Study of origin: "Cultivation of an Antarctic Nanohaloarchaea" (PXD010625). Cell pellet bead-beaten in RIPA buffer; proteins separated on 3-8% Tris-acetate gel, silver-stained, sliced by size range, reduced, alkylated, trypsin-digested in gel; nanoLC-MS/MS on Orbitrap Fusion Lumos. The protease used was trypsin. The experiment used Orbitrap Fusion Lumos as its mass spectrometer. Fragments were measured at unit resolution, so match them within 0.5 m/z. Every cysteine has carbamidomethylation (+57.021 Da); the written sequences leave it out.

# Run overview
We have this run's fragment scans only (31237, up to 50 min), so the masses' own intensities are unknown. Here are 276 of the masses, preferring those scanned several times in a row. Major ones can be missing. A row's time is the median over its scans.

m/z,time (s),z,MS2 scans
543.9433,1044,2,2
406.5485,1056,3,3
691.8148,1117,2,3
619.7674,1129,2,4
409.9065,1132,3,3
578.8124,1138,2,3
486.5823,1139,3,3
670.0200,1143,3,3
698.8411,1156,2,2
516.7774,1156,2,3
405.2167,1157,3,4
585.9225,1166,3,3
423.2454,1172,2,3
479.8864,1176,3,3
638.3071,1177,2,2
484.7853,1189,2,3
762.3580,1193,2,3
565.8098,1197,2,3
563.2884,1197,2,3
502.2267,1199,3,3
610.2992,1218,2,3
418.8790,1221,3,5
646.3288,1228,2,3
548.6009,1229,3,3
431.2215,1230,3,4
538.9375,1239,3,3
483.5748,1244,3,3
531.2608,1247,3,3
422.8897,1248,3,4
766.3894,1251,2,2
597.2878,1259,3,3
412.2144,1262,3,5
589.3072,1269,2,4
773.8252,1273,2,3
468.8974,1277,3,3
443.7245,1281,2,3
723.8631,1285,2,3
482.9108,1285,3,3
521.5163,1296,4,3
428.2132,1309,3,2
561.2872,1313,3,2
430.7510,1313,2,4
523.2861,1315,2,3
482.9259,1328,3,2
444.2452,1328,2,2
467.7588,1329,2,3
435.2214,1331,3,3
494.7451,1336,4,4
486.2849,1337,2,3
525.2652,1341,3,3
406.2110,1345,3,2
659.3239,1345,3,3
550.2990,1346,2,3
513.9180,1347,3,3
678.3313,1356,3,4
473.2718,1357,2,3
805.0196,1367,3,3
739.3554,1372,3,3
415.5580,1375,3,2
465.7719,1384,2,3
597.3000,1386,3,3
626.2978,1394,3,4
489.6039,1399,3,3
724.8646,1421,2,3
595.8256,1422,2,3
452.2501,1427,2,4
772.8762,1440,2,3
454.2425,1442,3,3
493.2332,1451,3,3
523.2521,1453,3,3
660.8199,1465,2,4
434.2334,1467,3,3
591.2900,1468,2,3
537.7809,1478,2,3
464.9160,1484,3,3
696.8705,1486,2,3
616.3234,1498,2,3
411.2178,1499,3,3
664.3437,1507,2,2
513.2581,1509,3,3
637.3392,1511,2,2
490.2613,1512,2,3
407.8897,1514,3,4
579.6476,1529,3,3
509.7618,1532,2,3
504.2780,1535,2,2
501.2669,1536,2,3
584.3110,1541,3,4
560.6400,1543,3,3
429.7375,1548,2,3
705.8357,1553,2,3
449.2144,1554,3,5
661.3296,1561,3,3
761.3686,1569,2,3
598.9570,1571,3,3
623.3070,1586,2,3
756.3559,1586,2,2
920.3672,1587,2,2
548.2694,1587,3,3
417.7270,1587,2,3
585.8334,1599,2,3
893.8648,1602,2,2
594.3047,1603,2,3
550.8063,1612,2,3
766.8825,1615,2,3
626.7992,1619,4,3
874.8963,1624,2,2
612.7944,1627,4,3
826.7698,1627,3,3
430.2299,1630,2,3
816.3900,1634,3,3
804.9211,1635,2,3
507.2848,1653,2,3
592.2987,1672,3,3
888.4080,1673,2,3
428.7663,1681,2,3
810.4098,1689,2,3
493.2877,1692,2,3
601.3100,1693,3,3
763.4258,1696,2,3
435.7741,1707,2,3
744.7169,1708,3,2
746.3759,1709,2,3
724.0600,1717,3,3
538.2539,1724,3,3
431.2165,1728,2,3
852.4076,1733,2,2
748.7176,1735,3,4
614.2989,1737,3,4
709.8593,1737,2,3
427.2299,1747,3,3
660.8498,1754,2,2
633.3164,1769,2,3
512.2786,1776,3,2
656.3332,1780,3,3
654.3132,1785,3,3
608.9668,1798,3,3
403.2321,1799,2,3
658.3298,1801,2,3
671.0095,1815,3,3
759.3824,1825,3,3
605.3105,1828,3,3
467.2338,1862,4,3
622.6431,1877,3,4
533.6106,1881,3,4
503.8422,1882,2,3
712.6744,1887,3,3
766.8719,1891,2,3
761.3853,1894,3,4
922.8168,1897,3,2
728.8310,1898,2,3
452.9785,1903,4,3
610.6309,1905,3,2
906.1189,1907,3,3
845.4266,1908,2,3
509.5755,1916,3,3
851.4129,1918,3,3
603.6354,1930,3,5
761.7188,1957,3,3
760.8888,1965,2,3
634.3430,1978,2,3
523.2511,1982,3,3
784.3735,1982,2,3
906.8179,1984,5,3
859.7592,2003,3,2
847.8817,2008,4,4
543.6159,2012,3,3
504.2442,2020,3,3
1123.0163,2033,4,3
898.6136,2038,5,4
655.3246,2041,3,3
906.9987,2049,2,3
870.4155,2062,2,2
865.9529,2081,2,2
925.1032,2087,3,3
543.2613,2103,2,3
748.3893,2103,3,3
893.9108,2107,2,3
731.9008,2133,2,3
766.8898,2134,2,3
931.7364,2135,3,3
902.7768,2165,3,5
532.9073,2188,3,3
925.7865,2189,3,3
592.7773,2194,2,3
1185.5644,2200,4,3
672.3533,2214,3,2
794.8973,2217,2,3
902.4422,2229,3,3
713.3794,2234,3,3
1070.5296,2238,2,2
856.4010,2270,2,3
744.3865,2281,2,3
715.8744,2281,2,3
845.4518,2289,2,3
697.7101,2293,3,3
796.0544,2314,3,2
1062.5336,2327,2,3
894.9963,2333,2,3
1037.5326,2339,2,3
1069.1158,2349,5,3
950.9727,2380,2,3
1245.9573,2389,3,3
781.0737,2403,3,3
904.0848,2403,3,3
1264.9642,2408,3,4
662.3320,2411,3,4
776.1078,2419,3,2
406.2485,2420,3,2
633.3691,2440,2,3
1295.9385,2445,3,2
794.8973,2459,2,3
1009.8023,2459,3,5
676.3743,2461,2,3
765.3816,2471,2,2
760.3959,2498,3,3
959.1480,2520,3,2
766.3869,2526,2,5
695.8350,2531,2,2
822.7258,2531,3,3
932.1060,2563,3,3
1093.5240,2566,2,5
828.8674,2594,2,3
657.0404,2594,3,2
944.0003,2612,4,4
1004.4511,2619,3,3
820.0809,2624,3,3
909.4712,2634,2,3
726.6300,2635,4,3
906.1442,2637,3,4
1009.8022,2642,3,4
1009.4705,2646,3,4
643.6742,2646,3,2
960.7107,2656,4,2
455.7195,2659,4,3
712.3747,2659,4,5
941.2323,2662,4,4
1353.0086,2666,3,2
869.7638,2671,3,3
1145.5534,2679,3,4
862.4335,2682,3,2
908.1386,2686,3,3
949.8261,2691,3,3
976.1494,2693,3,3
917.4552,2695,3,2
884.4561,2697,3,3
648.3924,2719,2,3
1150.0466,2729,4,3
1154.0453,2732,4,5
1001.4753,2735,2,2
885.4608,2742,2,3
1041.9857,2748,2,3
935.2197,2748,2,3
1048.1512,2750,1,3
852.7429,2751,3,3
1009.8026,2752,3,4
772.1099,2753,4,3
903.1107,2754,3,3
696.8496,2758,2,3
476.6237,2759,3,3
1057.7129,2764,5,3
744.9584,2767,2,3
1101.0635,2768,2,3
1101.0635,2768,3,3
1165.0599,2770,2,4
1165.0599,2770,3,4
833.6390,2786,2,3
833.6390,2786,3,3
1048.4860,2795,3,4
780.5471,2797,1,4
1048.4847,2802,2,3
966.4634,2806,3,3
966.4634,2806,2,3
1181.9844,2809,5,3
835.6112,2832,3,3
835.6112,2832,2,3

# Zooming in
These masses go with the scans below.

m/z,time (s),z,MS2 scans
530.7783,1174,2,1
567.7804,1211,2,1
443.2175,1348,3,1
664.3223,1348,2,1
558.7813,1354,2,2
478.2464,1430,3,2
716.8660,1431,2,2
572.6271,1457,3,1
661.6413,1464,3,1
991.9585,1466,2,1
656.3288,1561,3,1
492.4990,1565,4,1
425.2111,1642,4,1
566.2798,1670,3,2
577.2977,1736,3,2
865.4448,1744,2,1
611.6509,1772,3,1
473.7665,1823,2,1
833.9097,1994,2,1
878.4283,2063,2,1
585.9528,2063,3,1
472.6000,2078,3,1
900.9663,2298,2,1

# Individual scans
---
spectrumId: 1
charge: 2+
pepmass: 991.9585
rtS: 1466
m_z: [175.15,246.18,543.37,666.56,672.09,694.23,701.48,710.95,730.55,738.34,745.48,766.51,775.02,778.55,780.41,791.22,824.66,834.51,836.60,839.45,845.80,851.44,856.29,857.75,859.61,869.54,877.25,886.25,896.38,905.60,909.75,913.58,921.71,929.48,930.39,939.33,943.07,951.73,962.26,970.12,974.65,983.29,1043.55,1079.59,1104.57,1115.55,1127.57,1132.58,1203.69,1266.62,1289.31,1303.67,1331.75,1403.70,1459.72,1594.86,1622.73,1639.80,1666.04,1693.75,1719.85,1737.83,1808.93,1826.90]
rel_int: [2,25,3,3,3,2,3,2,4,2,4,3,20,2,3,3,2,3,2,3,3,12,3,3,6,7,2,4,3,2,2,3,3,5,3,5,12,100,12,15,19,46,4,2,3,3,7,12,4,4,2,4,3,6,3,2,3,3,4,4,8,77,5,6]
Peak annotations: 175.15 [y1], 246.18 [y2], 780.41 [y6], 851.44 [y7], 1127.57 [y9], 710.95 [y11++], 775.02 [y13++], 1132.58 [b10], 1203.69 [b11], 1331.75 [b12], 1459.72 [b13], 1622.73 [b14], 1737.83 [b15], 1808.93 [b16], 834.51 [y7-NH3], 1266.62 [y10-NH3], 1403.70 [y11-NH3], 1115.55 [b10-NH3], 1719.85 [b15-H2O], 1104.57 [a10], 1303.67 [a12], 1594.86 [a14], 983.29 [precursor-H2O++]
Leading candidate: FTGEGAHRFEAQQYDAR - confident

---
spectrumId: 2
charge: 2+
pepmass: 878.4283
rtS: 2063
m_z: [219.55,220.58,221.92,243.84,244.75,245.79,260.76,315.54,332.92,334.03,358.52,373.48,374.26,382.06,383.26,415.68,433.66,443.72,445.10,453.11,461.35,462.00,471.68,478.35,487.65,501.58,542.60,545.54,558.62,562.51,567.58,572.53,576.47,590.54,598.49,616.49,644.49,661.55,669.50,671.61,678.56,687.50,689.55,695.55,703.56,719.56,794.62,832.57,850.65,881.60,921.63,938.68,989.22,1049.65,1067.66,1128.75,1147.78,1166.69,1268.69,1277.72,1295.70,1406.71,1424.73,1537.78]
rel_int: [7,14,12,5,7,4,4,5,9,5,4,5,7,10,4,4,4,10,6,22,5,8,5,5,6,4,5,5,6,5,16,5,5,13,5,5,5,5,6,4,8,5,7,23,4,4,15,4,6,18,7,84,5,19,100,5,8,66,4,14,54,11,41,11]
Peak annotations: 567.58 [y5], 695.55 [y6], 794.62 [y7], 881.60 [y8], 938.68 [y9], 1067.66 [y10], 1166.69 [y11], 1295.70 [y12], 1424.73 [y13], 1537.78 [y14], 461.35 [b4], 590.54 [b5], 689.55 [b6], 678.56 [y6-NH3], 921.63 [y9-NH3], 1049.65 [y10-H2O], 1277.72 [y12-H2O], 1406.71 [y13-H2O], 572.53 [b5-H2O], 671.61 [b6-H2O], 562.51 [a5], 661.55 [a6]
Leading candidate: FALEEVEGSVQDAYAK - confident

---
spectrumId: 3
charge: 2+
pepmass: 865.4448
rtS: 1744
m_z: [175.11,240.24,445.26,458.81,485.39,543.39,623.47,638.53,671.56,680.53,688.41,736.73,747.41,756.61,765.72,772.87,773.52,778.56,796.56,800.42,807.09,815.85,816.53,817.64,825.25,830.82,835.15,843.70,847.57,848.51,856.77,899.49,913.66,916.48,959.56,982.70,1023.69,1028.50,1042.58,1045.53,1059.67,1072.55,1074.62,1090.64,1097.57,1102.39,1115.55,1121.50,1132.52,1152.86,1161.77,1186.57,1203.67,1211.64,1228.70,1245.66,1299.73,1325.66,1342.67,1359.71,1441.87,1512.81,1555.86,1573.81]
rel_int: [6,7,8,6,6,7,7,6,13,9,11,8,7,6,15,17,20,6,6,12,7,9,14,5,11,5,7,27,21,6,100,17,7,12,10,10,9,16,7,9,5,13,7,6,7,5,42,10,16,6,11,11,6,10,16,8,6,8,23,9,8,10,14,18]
Peak annotations: 175.11 [y1], 445.26 [y3], 688.41 [y5], 916.48 [y7], 458.81 [y7++], 1045.53 [y8], 1132.52 [y9], 1245.66 [y10], 623.47 [y10++], 1359.71 [y11], 680.53 [y11++], 765.72 [y13++], 815.85 [y14++], 485.39 [b5], 913.66 [b9], 1042.58 [b10], 1441.87 [b13], 1555.86 [b14], 778.56 [b14++], 800.42 [y6-NH3], 899.49 [y7-NH3], 1028.50 [y8-NH3], 1115.55 [y9-NH3], 1228.70 [y10-NH3], 1342.67 [y11-NH3], 1512.81 [y13-NH3], 756.61 [y13-H2O++], 807.09 [y14-H2O++], 240.24 [b3-H2O], 796.56 [b8-H2O], 856.77 [precursor-H2O++]
Leading candidate: VTGLNLSEVENERNR - confident

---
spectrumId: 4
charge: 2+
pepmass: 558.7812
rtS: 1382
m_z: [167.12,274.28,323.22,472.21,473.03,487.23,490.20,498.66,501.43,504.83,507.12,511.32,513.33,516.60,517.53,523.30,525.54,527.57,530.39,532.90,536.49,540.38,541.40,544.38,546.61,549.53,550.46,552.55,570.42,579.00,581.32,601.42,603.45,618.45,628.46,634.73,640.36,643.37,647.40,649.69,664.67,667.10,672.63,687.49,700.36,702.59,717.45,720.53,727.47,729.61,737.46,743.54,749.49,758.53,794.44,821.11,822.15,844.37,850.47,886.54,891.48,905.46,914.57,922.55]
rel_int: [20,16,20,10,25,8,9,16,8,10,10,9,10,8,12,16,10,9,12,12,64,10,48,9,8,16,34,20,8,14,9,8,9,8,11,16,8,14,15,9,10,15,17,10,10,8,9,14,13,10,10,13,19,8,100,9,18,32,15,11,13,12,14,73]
Peak annotations: none made
Leading candidate: no reliable match

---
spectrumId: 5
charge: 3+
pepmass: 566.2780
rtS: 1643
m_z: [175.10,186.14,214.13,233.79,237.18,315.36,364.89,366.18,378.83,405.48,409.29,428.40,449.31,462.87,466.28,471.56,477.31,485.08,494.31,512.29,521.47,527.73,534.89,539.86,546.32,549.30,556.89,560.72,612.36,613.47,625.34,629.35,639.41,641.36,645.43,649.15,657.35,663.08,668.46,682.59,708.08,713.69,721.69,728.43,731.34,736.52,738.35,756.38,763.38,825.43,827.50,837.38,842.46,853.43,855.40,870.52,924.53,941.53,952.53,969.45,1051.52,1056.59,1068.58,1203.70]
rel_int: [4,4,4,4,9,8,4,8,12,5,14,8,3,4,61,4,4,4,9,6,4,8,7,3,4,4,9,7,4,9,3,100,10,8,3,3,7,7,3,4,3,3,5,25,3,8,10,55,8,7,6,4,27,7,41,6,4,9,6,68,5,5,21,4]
Peak annotations: 175.10 [y1], 409.29 [y3], 466.28 [y4], 233.79 [y4++], 629.35 [y5], 315.36 [y5++], 728.43 [y6], 842.46 [y7], 941.53 [y8], 1056.59 [y9], 1203.70 [y10], 237.18 [b2], 366.18 [b3], 494.31 [b4], 641.36 [b5], 756.38 [b6], 378.83 [b6++], 855.40 [b7], 428.40 [b7++], 969.45 [b8], 1068.58 [b9], 534.89 [b9++], 449.31 [y4-NH3], 612.36 [y5-NH3], 825.43 [y7-NH3], 924.53 [y8-NH3], 738.35 [b6-H2O], 837.38 [b7-H2O], 1051.52 [b9-NH3]
Leading candidate: VHEQFDVNVYGPHR - confident

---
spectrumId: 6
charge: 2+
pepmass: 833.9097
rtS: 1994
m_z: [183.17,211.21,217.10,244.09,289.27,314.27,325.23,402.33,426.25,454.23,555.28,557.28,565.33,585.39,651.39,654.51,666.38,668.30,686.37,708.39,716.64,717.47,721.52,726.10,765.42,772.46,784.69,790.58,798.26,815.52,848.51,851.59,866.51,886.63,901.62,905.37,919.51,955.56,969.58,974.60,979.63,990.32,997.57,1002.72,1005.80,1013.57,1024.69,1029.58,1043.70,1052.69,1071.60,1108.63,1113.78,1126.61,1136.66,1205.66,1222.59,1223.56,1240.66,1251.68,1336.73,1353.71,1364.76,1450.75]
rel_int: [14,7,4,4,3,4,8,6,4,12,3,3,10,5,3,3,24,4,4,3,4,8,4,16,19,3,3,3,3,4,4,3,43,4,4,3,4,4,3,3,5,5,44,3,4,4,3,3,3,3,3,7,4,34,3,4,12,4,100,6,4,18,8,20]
Peak annotations: 289.27 [y2], 402.33 [y3], 565.33 [y4], 666.38 [y5], 765.42 [y6], 866.51 [y7], 997.57 [y8], 1126.61 [y9], 1240.66 [y10], 1353.71 [y11], 1450.75 [y12], 726.10 [y12++], 790.58 [y13++], 217.10 [b2], 314.27 [b3], 848.51 [y7-H2O], 1108.63 [y9-H2O], 1222.59 [y10-H2O], 1336.73 [y11-NH3]
Leading candidate: SEPINEMTVTYLNR - confident

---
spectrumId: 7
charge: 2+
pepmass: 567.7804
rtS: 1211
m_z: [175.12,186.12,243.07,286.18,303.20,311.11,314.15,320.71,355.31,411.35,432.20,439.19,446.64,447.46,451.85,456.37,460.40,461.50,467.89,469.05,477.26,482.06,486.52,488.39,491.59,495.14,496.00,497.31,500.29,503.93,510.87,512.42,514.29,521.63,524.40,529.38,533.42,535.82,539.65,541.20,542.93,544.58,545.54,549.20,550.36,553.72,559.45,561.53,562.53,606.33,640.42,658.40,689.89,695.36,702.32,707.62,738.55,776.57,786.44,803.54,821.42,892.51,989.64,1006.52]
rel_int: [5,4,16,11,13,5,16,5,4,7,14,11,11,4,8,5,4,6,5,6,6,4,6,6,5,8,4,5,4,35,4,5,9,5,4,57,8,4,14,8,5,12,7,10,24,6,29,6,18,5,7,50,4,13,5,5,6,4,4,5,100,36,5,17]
Peak annotations: none made
Leading candidate: unassigned

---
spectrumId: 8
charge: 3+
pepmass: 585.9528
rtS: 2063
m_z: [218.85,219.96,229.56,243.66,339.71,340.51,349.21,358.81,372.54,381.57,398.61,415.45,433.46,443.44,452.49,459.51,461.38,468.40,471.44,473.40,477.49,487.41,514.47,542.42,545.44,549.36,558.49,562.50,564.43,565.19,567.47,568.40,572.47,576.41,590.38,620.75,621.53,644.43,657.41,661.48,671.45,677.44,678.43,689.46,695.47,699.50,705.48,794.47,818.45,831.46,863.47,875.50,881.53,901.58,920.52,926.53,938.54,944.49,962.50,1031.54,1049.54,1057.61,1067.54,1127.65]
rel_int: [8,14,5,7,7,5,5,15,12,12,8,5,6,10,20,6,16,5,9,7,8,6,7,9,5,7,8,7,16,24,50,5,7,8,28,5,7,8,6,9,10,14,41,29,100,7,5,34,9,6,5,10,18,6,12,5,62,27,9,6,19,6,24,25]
The same neutral mass as scan 2, at another charge and at about the same time. The peaks in common include that scan's b5, b6, y5, y6, y7, y8, y9 and y10.
Peak annotations: 452.49 [y4], 567.47 [y5], 695.47 [y6], 794.47 [y7], 881.53 [y8], 938.54 [y9], 1067.54 [y10], 461.38 [b4], 590.38 [b5], 689.46 [b6], 818.45 [b7], 875.50 [b8], 962.50 [b9], 549.36 [y5-H2O], 677.44 [y6-H2O], 678.43 [y6-NH3], 920.52 [y9-H2O], 1049.54 [y10-H2O], 671.45 [b6-H2O], 944.49 [b9-H2O], 661.48 [a6], 568.40 [y5 isotope]
Leading candidate: FALEEVEGSVQDAYAK - confident

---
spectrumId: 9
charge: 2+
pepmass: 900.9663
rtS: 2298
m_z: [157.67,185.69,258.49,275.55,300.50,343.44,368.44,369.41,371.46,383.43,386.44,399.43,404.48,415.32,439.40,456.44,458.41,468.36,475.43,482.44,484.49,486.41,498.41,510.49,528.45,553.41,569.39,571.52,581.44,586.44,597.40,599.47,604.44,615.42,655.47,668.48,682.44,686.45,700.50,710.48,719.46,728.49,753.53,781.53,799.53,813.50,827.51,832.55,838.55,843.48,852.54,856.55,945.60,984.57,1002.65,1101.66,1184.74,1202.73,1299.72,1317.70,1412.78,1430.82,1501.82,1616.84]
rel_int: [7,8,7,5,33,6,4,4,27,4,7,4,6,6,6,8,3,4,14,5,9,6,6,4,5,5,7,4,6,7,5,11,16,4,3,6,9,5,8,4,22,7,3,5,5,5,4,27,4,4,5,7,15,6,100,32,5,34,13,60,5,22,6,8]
Peak annotations: 404.48 [y3], 475.43 [y4], 604.44 [y5], 719.46 [y6], 832.55 [y7], 945.60 [y8], 1002.65 [y9], 1101.66 [y10], 1202.73 [y11], 1317.70 [y12], 1430.82 [y13], 1501.82 [y14], 1616.84 [y15], 300.50 [b3], 371.46 [b4], 484.49 [b5], 599.47 [b6], 700.50 [b7], 799.53 [b8], 856.55 [b9], 386.44 [y3-H2O], 458.41 [y4-NH3], 586.44 [y5-H2O], 984.57 [y9-H2O], 1184.74 [y11-H2O], 1299.72 [y12-H2O], 1412.78 [y13-H2O], 581.44 [b6-H2O], 682.44 [b7-H2O], 781.53 [b8-H2O], 838.55 [b9-H2O], 343.44 [a4], 456.44 [a5], 571.52 [a6]
Leading candidate: ALDALDTVGLLDEAEQK - confident

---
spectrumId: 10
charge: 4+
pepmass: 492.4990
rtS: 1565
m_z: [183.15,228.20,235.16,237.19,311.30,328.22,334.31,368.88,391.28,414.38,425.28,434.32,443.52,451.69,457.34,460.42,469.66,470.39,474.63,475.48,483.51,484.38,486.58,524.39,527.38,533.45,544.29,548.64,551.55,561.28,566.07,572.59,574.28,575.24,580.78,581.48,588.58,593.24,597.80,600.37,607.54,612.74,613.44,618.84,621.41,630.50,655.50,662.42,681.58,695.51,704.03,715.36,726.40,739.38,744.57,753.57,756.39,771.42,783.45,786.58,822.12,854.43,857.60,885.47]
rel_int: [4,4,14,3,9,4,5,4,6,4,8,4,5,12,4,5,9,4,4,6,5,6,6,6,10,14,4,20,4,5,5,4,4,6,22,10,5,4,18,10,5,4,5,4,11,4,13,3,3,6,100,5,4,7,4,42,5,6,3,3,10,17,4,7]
Peak annotations: 597.80 [y9++], 655.50 [y10++], 704.03 [y11++], 469.66 [y11+++], 753.57 [y12++], 822.12 [y13++], 548.64 [y13+++], 580.78 [y14+++], 228.20 [b2], 561.28 [b5], 756.39 [b7-NH3], 581.48 [b10-H2O++], 451.69 [b8++ or y7++], 533.45 [y8++ or b9++]
Leading candidate: LNPHVPDEYNETNLRR - confident

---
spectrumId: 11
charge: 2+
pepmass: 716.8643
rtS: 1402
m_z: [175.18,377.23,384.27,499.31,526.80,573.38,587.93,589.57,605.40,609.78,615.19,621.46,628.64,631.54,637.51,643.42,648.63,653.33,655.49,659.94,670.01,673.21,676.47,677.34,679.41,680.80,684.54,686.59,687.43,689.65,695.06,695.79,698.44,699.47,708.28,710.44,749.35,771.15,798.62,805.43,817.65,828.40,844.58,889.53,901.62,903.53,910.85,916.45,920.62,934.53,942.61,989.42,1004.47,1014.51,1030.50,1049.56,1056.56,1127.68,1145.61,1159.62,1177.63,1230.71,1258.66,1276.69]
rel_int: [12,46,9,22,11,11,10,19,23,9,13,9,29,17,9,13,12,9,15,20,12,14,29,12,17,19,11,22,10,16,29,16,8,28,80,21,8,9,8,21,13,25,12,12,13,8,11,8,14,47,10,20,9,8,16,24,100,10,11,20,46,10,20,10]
Peak annotations: 175.18 [y1], 377.23 [y3], 605.40 [y5], 805.43 [y7], 934.53 [y8], 1049.56 [y9], 1177.63 [y10], 589.57 [y10++], 384.27 [b3], 499.31 [b4], 699.47 [b6], 828.40 [b7], 1056.56 [b9], 1127.68 [b10], 1258.66 [b11], 916.45 [y8-H2O], 1159.62 [y10-H2O], 1230.71 [a11], 708.28 [precursor-H2O++]
Leading candidate: VRKDEAELDAMR - confident

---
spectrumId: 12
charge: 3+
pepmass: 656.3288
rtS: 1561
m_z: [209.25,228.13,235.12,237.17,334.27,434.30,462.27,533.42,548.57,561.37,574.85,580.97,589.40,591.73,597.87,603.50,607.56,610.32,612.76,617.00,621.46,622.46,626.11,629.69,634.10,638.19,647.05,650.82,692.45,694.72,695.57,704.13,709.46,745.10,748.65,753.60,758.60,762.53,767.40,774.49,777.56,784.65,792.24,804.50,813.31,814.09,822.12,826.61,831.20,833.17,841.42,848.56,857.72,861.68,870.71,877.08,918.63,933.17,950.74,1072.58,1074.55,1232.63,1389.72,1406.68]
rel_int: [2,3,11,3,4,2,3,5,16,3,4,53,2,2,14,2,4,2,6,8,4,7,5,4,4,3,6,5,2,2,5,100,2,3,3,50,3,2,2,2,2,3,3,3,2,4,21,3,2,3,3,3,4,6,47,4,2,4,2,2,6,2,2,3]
Same neutral mass as scan 10, in a different charge state and at about the same time. The peaks in common include scan 10's b2, b5, y9++, y11++, y12++, y13++, y13+++ and y14+++.
Peak annotations: 597.87 [y9++], 1406.68 [y11], 704.13 [y11++], 753.60 [y12++], 822.12 [y13++], 548.57 [y13+++], 870.71 [y14++], 580.97 [y14+++], 228.13 [b2], 462.27 [b4], 561.37 [b5], 762.53 [b13++]
Leading candidate: LNPHVPDEYNETNLRR - fairly confident

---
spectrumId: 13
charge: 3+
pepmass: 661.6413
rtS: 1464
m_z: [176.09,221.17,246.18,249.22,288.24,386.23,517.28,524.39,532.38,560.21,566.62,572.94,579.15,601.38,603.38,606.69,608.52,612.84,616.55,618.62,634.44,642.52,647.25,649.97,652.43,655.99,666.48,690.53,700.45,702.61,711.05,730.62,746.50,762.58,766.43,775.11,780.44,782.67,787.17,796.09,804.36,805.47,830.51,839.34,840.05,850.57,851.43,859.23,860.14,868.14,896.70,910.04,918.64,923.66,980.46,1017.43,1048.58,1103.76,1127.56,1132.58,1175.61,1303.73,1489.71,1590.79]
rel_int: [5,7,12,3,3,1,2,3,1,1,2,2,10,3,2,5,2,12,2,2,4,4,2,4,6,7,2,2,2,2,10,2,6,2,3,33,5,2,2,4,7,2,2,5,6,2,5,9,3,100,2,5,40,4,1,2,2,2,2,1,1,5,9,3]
The same neutral mass as scan 1, at another charge and at about the same time. Shared peaks include scan 1's b10, y2, y6, y7, y9, y11++ and y13++.
Peak annotations: 246.18 [y2], 524.39 [y4], 652.43 [y5], 780.44 [y6], 851.43 [y7], 980.46 [y8], 1127.56 [y9], 642.52 [y10++], 711.05 [y11++], 746.50 [y12++], 775.11 [y13++], 868.14 [y15++], 579.15 [y15+++], 918.64 [y16++], 612.84 [y16+++], 249.22 [b2], 1132.58 [b10], 666.48 [b12++], 730.62 [b13++], 634.44 [y5-H2O], 830.51 [y14-H2O++], 859.23 [y15-H2O++], 288.24 [b3-H2O], 221.17 [a2], 655.99 [precursor-H2O+++]
Leading candidate: FTGEGAHRFEAQQYDAR - confident

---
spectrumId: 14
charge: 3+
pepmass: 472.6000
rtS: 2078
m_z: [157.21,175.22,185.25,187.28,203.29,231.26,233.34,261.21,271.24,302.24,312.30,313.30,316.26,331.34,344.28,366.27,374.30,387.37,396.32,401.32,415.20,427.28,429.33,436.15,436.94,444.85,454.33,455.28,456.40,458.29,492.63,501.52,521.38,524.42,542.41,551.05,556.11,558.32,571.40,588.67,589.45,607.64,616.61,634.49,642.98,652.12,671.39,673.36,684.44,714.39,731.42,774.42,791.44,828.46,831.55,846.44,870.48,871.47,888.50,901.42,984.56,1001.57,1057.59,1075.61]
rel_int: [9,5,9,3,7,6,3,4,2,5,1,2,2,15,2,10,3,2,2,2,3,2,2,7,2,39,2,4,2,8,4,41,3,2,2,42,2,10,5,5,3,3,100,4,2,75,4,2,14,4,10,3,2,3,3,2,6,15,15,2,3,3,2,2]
Peak annotations: 175.22 [y1], 331.34 [y2], 791.44 [y6], 888.50 [y7], 444.85 [y7++], 1001.57 [y8], 501.52 [y8++], 551.05 [y9++], 616.61 [y10++], 652.12 [y11++], 185.25 [b2], 316.26 [b3], 415.20 [b4], 871.47 [y7-NH3], 157.21 [a2 or y1-H2O]
Leading candidate: LAMVLPTMIDRR - confident

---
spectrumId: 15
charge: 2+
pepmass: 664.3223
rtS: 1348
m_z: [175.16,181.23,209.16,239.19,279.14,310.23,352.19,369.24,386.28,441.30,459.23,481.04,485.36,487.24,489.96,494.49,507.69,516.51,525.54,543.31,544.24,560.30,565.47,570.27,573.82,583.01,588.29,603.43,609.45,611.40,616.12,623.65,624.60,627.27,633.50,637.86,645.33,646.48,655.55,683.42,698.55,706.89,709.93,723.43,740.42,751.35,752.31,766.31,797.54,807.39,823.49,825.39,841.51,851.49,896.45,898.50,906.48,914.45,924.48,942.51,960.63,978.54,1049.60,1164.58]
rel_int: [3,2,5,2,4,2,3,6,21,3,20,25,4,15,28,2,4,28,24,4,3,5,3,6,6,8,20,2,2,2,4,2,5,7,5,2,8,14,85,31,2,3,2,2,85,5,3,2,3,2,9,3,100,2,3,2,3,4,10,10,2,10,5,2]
Peak annotations: 175.16 [y1], 386.28 [y3], 485.36 [y4], 683.42 [y6], 740.42 [y7], 841.51 [y8], 978.54 [y9], 489.96 [y9++], 1049.60 [y10], 525.54 [y10++], 1164.58 [y11], 583.01 [y11++], 279.14 [b2], 487.24 [b4], 588.29 [b5], 645.33 [b6], 942.51 [b9], 369.24 [y3-NH3], 723.43 [y7-NH3], 823.49 [y8-H2O], 960.63 [y9-H2O], 481.04 [y9-H2O++], 516.51 [y10-H2O++], 570.27 [b5-H2O], 627.27 [b6-H2O], 825.39 [b8-H2O], 924.48 [b9-H2O], 459.23 [a4], 560.30 [a5], 914.45 [a9], 655.55 [precursor-H2O++]
Leading candidate: YDAHTGPTVPNR - confident

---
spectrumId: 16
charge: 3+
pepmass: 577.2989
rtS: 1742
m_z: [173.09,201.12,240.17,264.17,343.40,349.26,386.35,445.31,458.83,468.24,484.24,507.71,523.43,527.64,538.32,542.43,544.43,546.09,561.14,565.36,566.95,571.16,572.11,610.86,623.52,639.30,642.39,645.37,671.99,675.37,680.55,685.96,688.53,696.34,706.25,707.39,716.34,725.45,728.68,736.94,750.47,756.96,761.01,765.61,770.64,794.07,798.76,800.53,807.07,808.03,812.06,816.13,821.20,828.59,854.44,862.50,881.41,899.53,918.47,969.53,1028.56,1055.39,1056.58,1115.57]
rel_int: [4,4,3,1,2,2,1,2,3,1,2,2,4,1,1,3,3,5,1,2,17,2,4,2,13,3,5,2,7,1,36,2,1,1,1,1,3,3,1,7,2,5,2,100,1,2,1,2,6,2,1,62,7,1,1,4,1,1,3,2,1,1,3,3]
Same neutral mass as scan 3, at another charge and at about the same time. Shared peaks include scan 3's y7++, y10++, y11++, y13++ and y14++.
Peak annotations: 458.83 [y7++], 523.43 [y8++], 566.95 [y9++], 623.52 [y10++], 680.55 [y11++], 736.94 [y12++], 765.61 [y13++], 816.13 [y14++], 544.43 [y14+++], 201.12 [b2], 807.07 [y14-H2O++], 240.17 [b3-H2O], 173.09 [a2]
Leading candidate: VTGLNLSEVENERNR - confident

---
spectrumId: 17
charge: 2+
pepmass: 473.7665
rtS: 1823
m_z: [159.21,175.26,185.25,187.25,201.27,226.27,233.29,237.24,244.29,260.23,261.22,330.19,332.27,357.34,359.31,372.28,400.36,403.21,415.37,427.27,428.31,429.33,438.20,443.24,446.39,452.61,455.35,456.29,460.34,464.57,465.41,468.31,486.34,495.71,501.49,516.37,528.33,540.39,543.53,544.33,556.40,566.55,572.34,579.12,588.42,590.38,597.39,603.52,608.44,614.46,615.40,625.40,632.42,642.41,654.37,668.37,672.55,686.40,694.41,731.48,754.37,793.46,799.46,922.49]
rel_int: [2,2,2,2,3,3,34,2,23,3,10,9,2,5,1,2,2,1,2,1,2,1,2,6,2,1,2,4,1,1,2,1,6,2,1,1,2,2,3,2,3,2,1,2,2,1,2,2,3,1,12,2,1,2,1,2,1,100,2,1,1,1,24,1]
Peak annotations: 244.29 [y2], 357.34 [y3], 486.34 [y4], 615.40 [y5], 686.40 [y6], 799.46 [y7], 400.36 [y7++], 261.22 [b2], 226.27 [y2-H2O], 597.39 [y5-H2O], 668.37 [y6-H2O], 443.24 [b4-H2O], 233.29 [a2]
Leading candidate: FLAEELPK - fairly confident

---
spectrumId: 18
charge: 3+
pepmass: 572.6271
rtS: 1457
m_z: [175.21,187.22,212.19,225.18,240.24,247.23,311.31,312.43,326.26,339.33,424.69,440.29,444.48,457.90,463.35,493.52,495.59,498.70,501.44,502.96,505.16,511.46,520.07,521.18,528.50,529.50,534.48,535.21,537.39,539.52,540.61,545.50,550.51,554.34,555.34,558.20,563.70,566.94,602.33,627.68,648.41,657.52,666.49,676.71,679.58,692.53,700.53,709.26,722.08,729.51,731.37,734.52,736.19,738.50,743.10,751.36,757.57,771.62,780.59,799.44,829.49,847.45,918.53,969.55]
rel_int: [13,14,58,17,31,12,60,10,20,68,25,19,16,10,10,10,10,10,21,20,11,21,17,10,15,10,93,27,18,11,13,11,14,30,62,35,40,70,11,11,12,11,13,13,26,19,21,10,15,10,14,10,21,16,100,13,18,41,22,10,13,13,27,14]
Peak annotations: 175.21 [y1], 602.33 [y5], 731.37 [y6], 444.48 [y7++], 751.36 [y12++], 534.48 [y13+++], 829.49 [b7], 493.52 [b8++], 679.58 [b11++], 736.19 [b12++], 771.62 [b13++], 558.20 [y9++ or b9++], 566.94 [precursor-H2O+++]
Leading candidate: DVTERVERENELAR - fairly confident

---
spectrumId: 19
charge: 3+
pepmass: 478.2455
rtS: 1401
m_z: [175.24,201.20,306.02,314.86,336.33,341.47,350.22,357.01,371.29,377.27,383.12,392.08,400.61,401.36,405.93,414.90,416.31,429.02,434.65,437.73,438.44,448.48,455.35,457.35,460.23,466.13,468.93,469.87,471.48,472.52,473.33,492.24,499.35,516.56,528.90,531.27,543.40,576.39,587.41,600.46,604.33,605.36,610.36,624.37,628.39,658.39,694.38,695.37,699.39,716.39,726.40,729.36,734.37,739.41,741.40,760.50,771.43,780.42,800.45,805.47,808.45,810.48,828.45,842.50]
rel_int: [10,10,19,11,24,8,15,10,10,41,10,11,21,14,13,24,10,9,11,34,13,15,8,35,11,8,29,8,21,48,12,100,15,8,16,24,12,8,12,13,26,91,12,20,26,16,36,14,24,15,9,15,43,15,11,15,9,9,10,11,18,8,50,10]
Same neutral mass as scan 11, at another charge and at about the same time. Shared peaks include that scan's b4, b6, b7, y1, y3, y5 and y7.
Peak annotations: 175.24 [y1], 377.27 [y3], 492.24 [y4], 605.36 [y5], 734.37 [y6], 805.47 [y7], 499.35 [b4], 628.39 [b5], 699.39 [b6], 350.22 [b6++], 828.45 [b7], 414.90 [b7++], 471.48 [b8++], 528.90 [b9++], 610.36 [b5-H2O], 810.48 [b7-H2O], 314.86 [b5++ or b8+++], 472.52 [precursor-H2O+++]
Leading candidate: VRKDEAELDAMR - confident

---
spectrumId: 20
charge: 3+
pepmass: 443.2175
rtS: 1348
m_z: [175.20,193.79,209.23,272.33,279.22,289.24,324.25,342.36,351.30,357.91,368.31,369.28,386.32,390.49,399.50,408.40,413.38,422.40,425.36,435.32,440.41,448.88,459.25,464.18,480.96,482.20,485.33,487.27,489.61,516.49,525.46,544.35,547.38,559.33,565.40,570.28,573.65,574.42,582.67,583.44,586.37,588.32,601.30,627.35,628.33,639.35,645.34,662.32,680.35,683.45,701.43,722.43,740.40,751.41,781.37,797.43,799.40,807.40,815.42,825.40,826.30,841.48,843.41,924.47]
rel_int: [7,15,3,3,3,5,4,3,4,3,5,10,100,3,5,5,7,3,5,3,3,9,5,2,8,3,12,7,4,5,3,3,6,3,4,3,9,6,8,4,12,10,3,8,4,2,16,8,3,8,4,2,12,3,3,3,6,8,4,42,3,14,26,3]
Same neutral mass as scan 15, in a different charge state and at about the same time. Recurring here: that scan's y1, y3, y4, y6, y7, y8, y10++ and y11++.
Peak annotations: 175.20 [y1], 289.24 [y2], 386.32 [y3], 193.79 [y3++], 485.33 [y4], 586.37 [y5], 683.45 [y6], 342.36 [y6++], 740.40 [y7], 841.48 [y8], 525.46 [y10++], 582.67 [y11++], 279.22 [b2], 487.27 [b4], 588.32 [b5], 645.34 [b6], 843.41 [b8], 368.31 [y3-H2O], 369.28 [y3-NH3], 570.28 [b5-H2O], 627.35 [b6-H2O], 825.40 [b8-H2O], 924.47 [b9-H2O], 628.33 [b6-H2O isotope], 826.30 [b8-H2O isotope]
Leading candidate: YDAHTGPTVPNR - confident

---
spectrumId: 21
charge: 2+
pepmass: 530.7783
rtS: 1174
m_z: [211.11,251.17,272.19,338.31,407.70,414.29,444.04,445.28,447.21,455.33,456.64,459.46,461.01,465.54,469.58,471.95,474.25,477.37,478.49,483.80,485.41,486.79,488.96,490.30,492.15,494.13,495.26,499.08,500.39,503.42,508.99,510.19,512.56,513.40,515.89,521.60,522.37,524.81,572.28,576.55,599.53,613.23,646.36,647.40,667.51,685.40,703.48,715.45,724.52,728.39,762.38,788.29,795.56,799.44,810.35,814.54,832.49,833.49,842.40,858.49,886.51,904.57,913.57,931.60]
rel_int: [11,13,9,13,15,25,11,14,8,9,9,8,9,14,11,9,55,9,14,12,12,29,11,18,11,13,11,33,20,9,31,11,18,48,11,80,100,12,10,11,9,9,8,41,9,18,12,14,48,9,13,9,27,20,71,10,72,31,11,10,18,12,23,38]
Peak annotations: 647.40 [y6], 762.38 [y7], 833.49 [y8], 414.29 [b4], 572.28 [b6], 685.40 [b7], 799.44 [b8], 886.51 [b9], 211.11 [b2-NH3], 521.60 [precursor-H2O++]
Leading candidate: ARADASLNSR - confident

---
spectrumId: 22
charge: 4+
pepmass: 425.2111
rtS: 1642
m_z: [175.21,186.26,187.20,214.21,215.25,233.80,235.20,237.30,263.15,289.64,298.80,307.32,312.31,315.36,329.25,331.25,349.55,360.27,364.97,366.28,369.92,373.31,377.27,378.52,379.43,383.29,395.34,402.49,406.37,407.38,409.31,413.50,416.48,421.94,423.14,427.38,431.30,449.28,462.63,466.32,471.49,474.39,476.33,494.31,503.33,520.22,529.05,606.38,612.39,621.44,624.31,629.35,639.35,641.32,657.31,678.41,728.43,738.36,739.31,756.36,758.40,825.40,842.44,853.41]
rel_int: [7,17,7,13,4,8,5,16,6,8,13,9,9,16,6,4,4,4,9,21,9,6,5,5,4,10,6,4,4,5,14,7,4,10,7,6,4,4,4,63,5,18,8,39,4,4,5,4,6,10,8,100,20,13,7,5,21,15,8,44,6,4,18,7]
Peak annotations: 175.21 [y1], 312.31 [y2], 409.31 [y3], 466.32 [y4], 233.80 [y4++], 629.35 [y5], 315.36 [y5++], 728.43 [y6], 364.97 [y6++], 842.44 [y7], 421.94 [y7++], 471.49 [y8++], 237.30 [b2], 366.28 [b3], 494.31 [b4], 641.32 [b5], 756.36 [b6], 449.28 [y4-NH3], 612.39 [y5-NH3], 624.31 [b5-NH3], 738.36 [b6-H2O], 476.33 [b4-H2O or b8-H2O++], 739.31 [b6-H2O isotope]
Leading candidate: VHEQFDVNVYGPHR isolated at M+1 - confident

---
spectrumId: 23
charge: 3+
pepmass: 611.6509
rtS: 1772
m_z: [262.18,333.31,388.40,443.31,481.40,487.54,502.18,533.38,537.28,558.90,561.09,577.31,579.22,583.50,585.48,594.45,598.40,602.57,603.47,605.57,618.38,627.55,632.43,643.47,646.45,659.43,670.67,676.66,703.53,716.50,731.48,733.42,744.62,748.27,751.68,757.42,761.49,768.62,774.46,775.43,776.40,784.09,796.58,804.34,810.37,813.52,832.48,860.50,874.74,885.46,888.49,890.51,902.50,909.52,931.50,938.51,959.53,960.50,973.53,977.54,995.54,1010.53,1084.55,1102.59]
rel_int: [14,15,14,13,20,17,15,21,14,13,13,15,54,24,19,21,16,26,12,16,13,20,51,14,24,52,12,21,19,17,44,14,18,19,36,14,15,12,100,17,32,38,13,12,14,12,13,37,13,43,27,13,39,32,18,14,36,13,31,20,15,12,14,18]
Peak annotations: 388.40 [y4], 659.43 [y7], 774.46 [y8], 902.50 [y9], 973.53 [y10], 487.54 [y10++], 1102.59 [y11], 888.49 [y17++], 333.31 [b3], 533.38 [b5], 632.43 [b6], 731.48 [b7], 860.50 [b8], 931.50 [b9], 757.42 [y8-NH3], 832.48 [a8], 775.43 [y8 isotope]
Leading candidate: GFKAEVVEAQDGDVAGLK - confident

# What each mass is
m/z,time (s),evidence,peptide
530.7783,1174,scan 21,ARADASLNSR
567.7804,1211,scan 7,no label
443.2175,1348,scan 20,YDAHTGPTVPNR
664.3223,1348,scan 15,YDAHTGPTVPNR
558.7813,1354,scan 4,no label
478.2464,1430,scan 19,VRKDEAELDAMR
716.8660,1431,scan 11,VRKDEAELDAMR
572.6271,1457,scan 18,DVTERVERENELAR
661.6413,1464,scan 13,FTGEGAHRFEAQQYDAR
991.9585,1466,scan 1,FTGEGAHRFEAQQYDAR
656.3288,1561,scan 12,LNPHVPDEYNETNLRR
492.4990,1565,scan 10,LNPHVPDEYNETNLRR
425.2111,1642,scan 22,VHEQFDVNVYGPHR isolated at M+1
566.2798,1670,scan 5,VHEQFDVNVYGPHR
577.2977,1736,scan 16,VTGLNLSEVENERNR
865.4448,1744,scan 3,VTGLNLSEVENERNR
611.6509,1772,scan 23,GFKAEVVEAQDGDVAGLK
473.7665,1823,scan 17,FLAEELPK
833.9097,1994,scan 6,SEPINEMTVTYLNR
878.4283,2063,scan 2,FALEEVEGSVQDAYAK
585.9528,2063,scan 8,FALEEVEGSVQDAYAK
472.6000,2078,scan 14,LAMVLPTMIDRR
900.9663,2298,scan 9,ALDALDTVGLLDEAEQK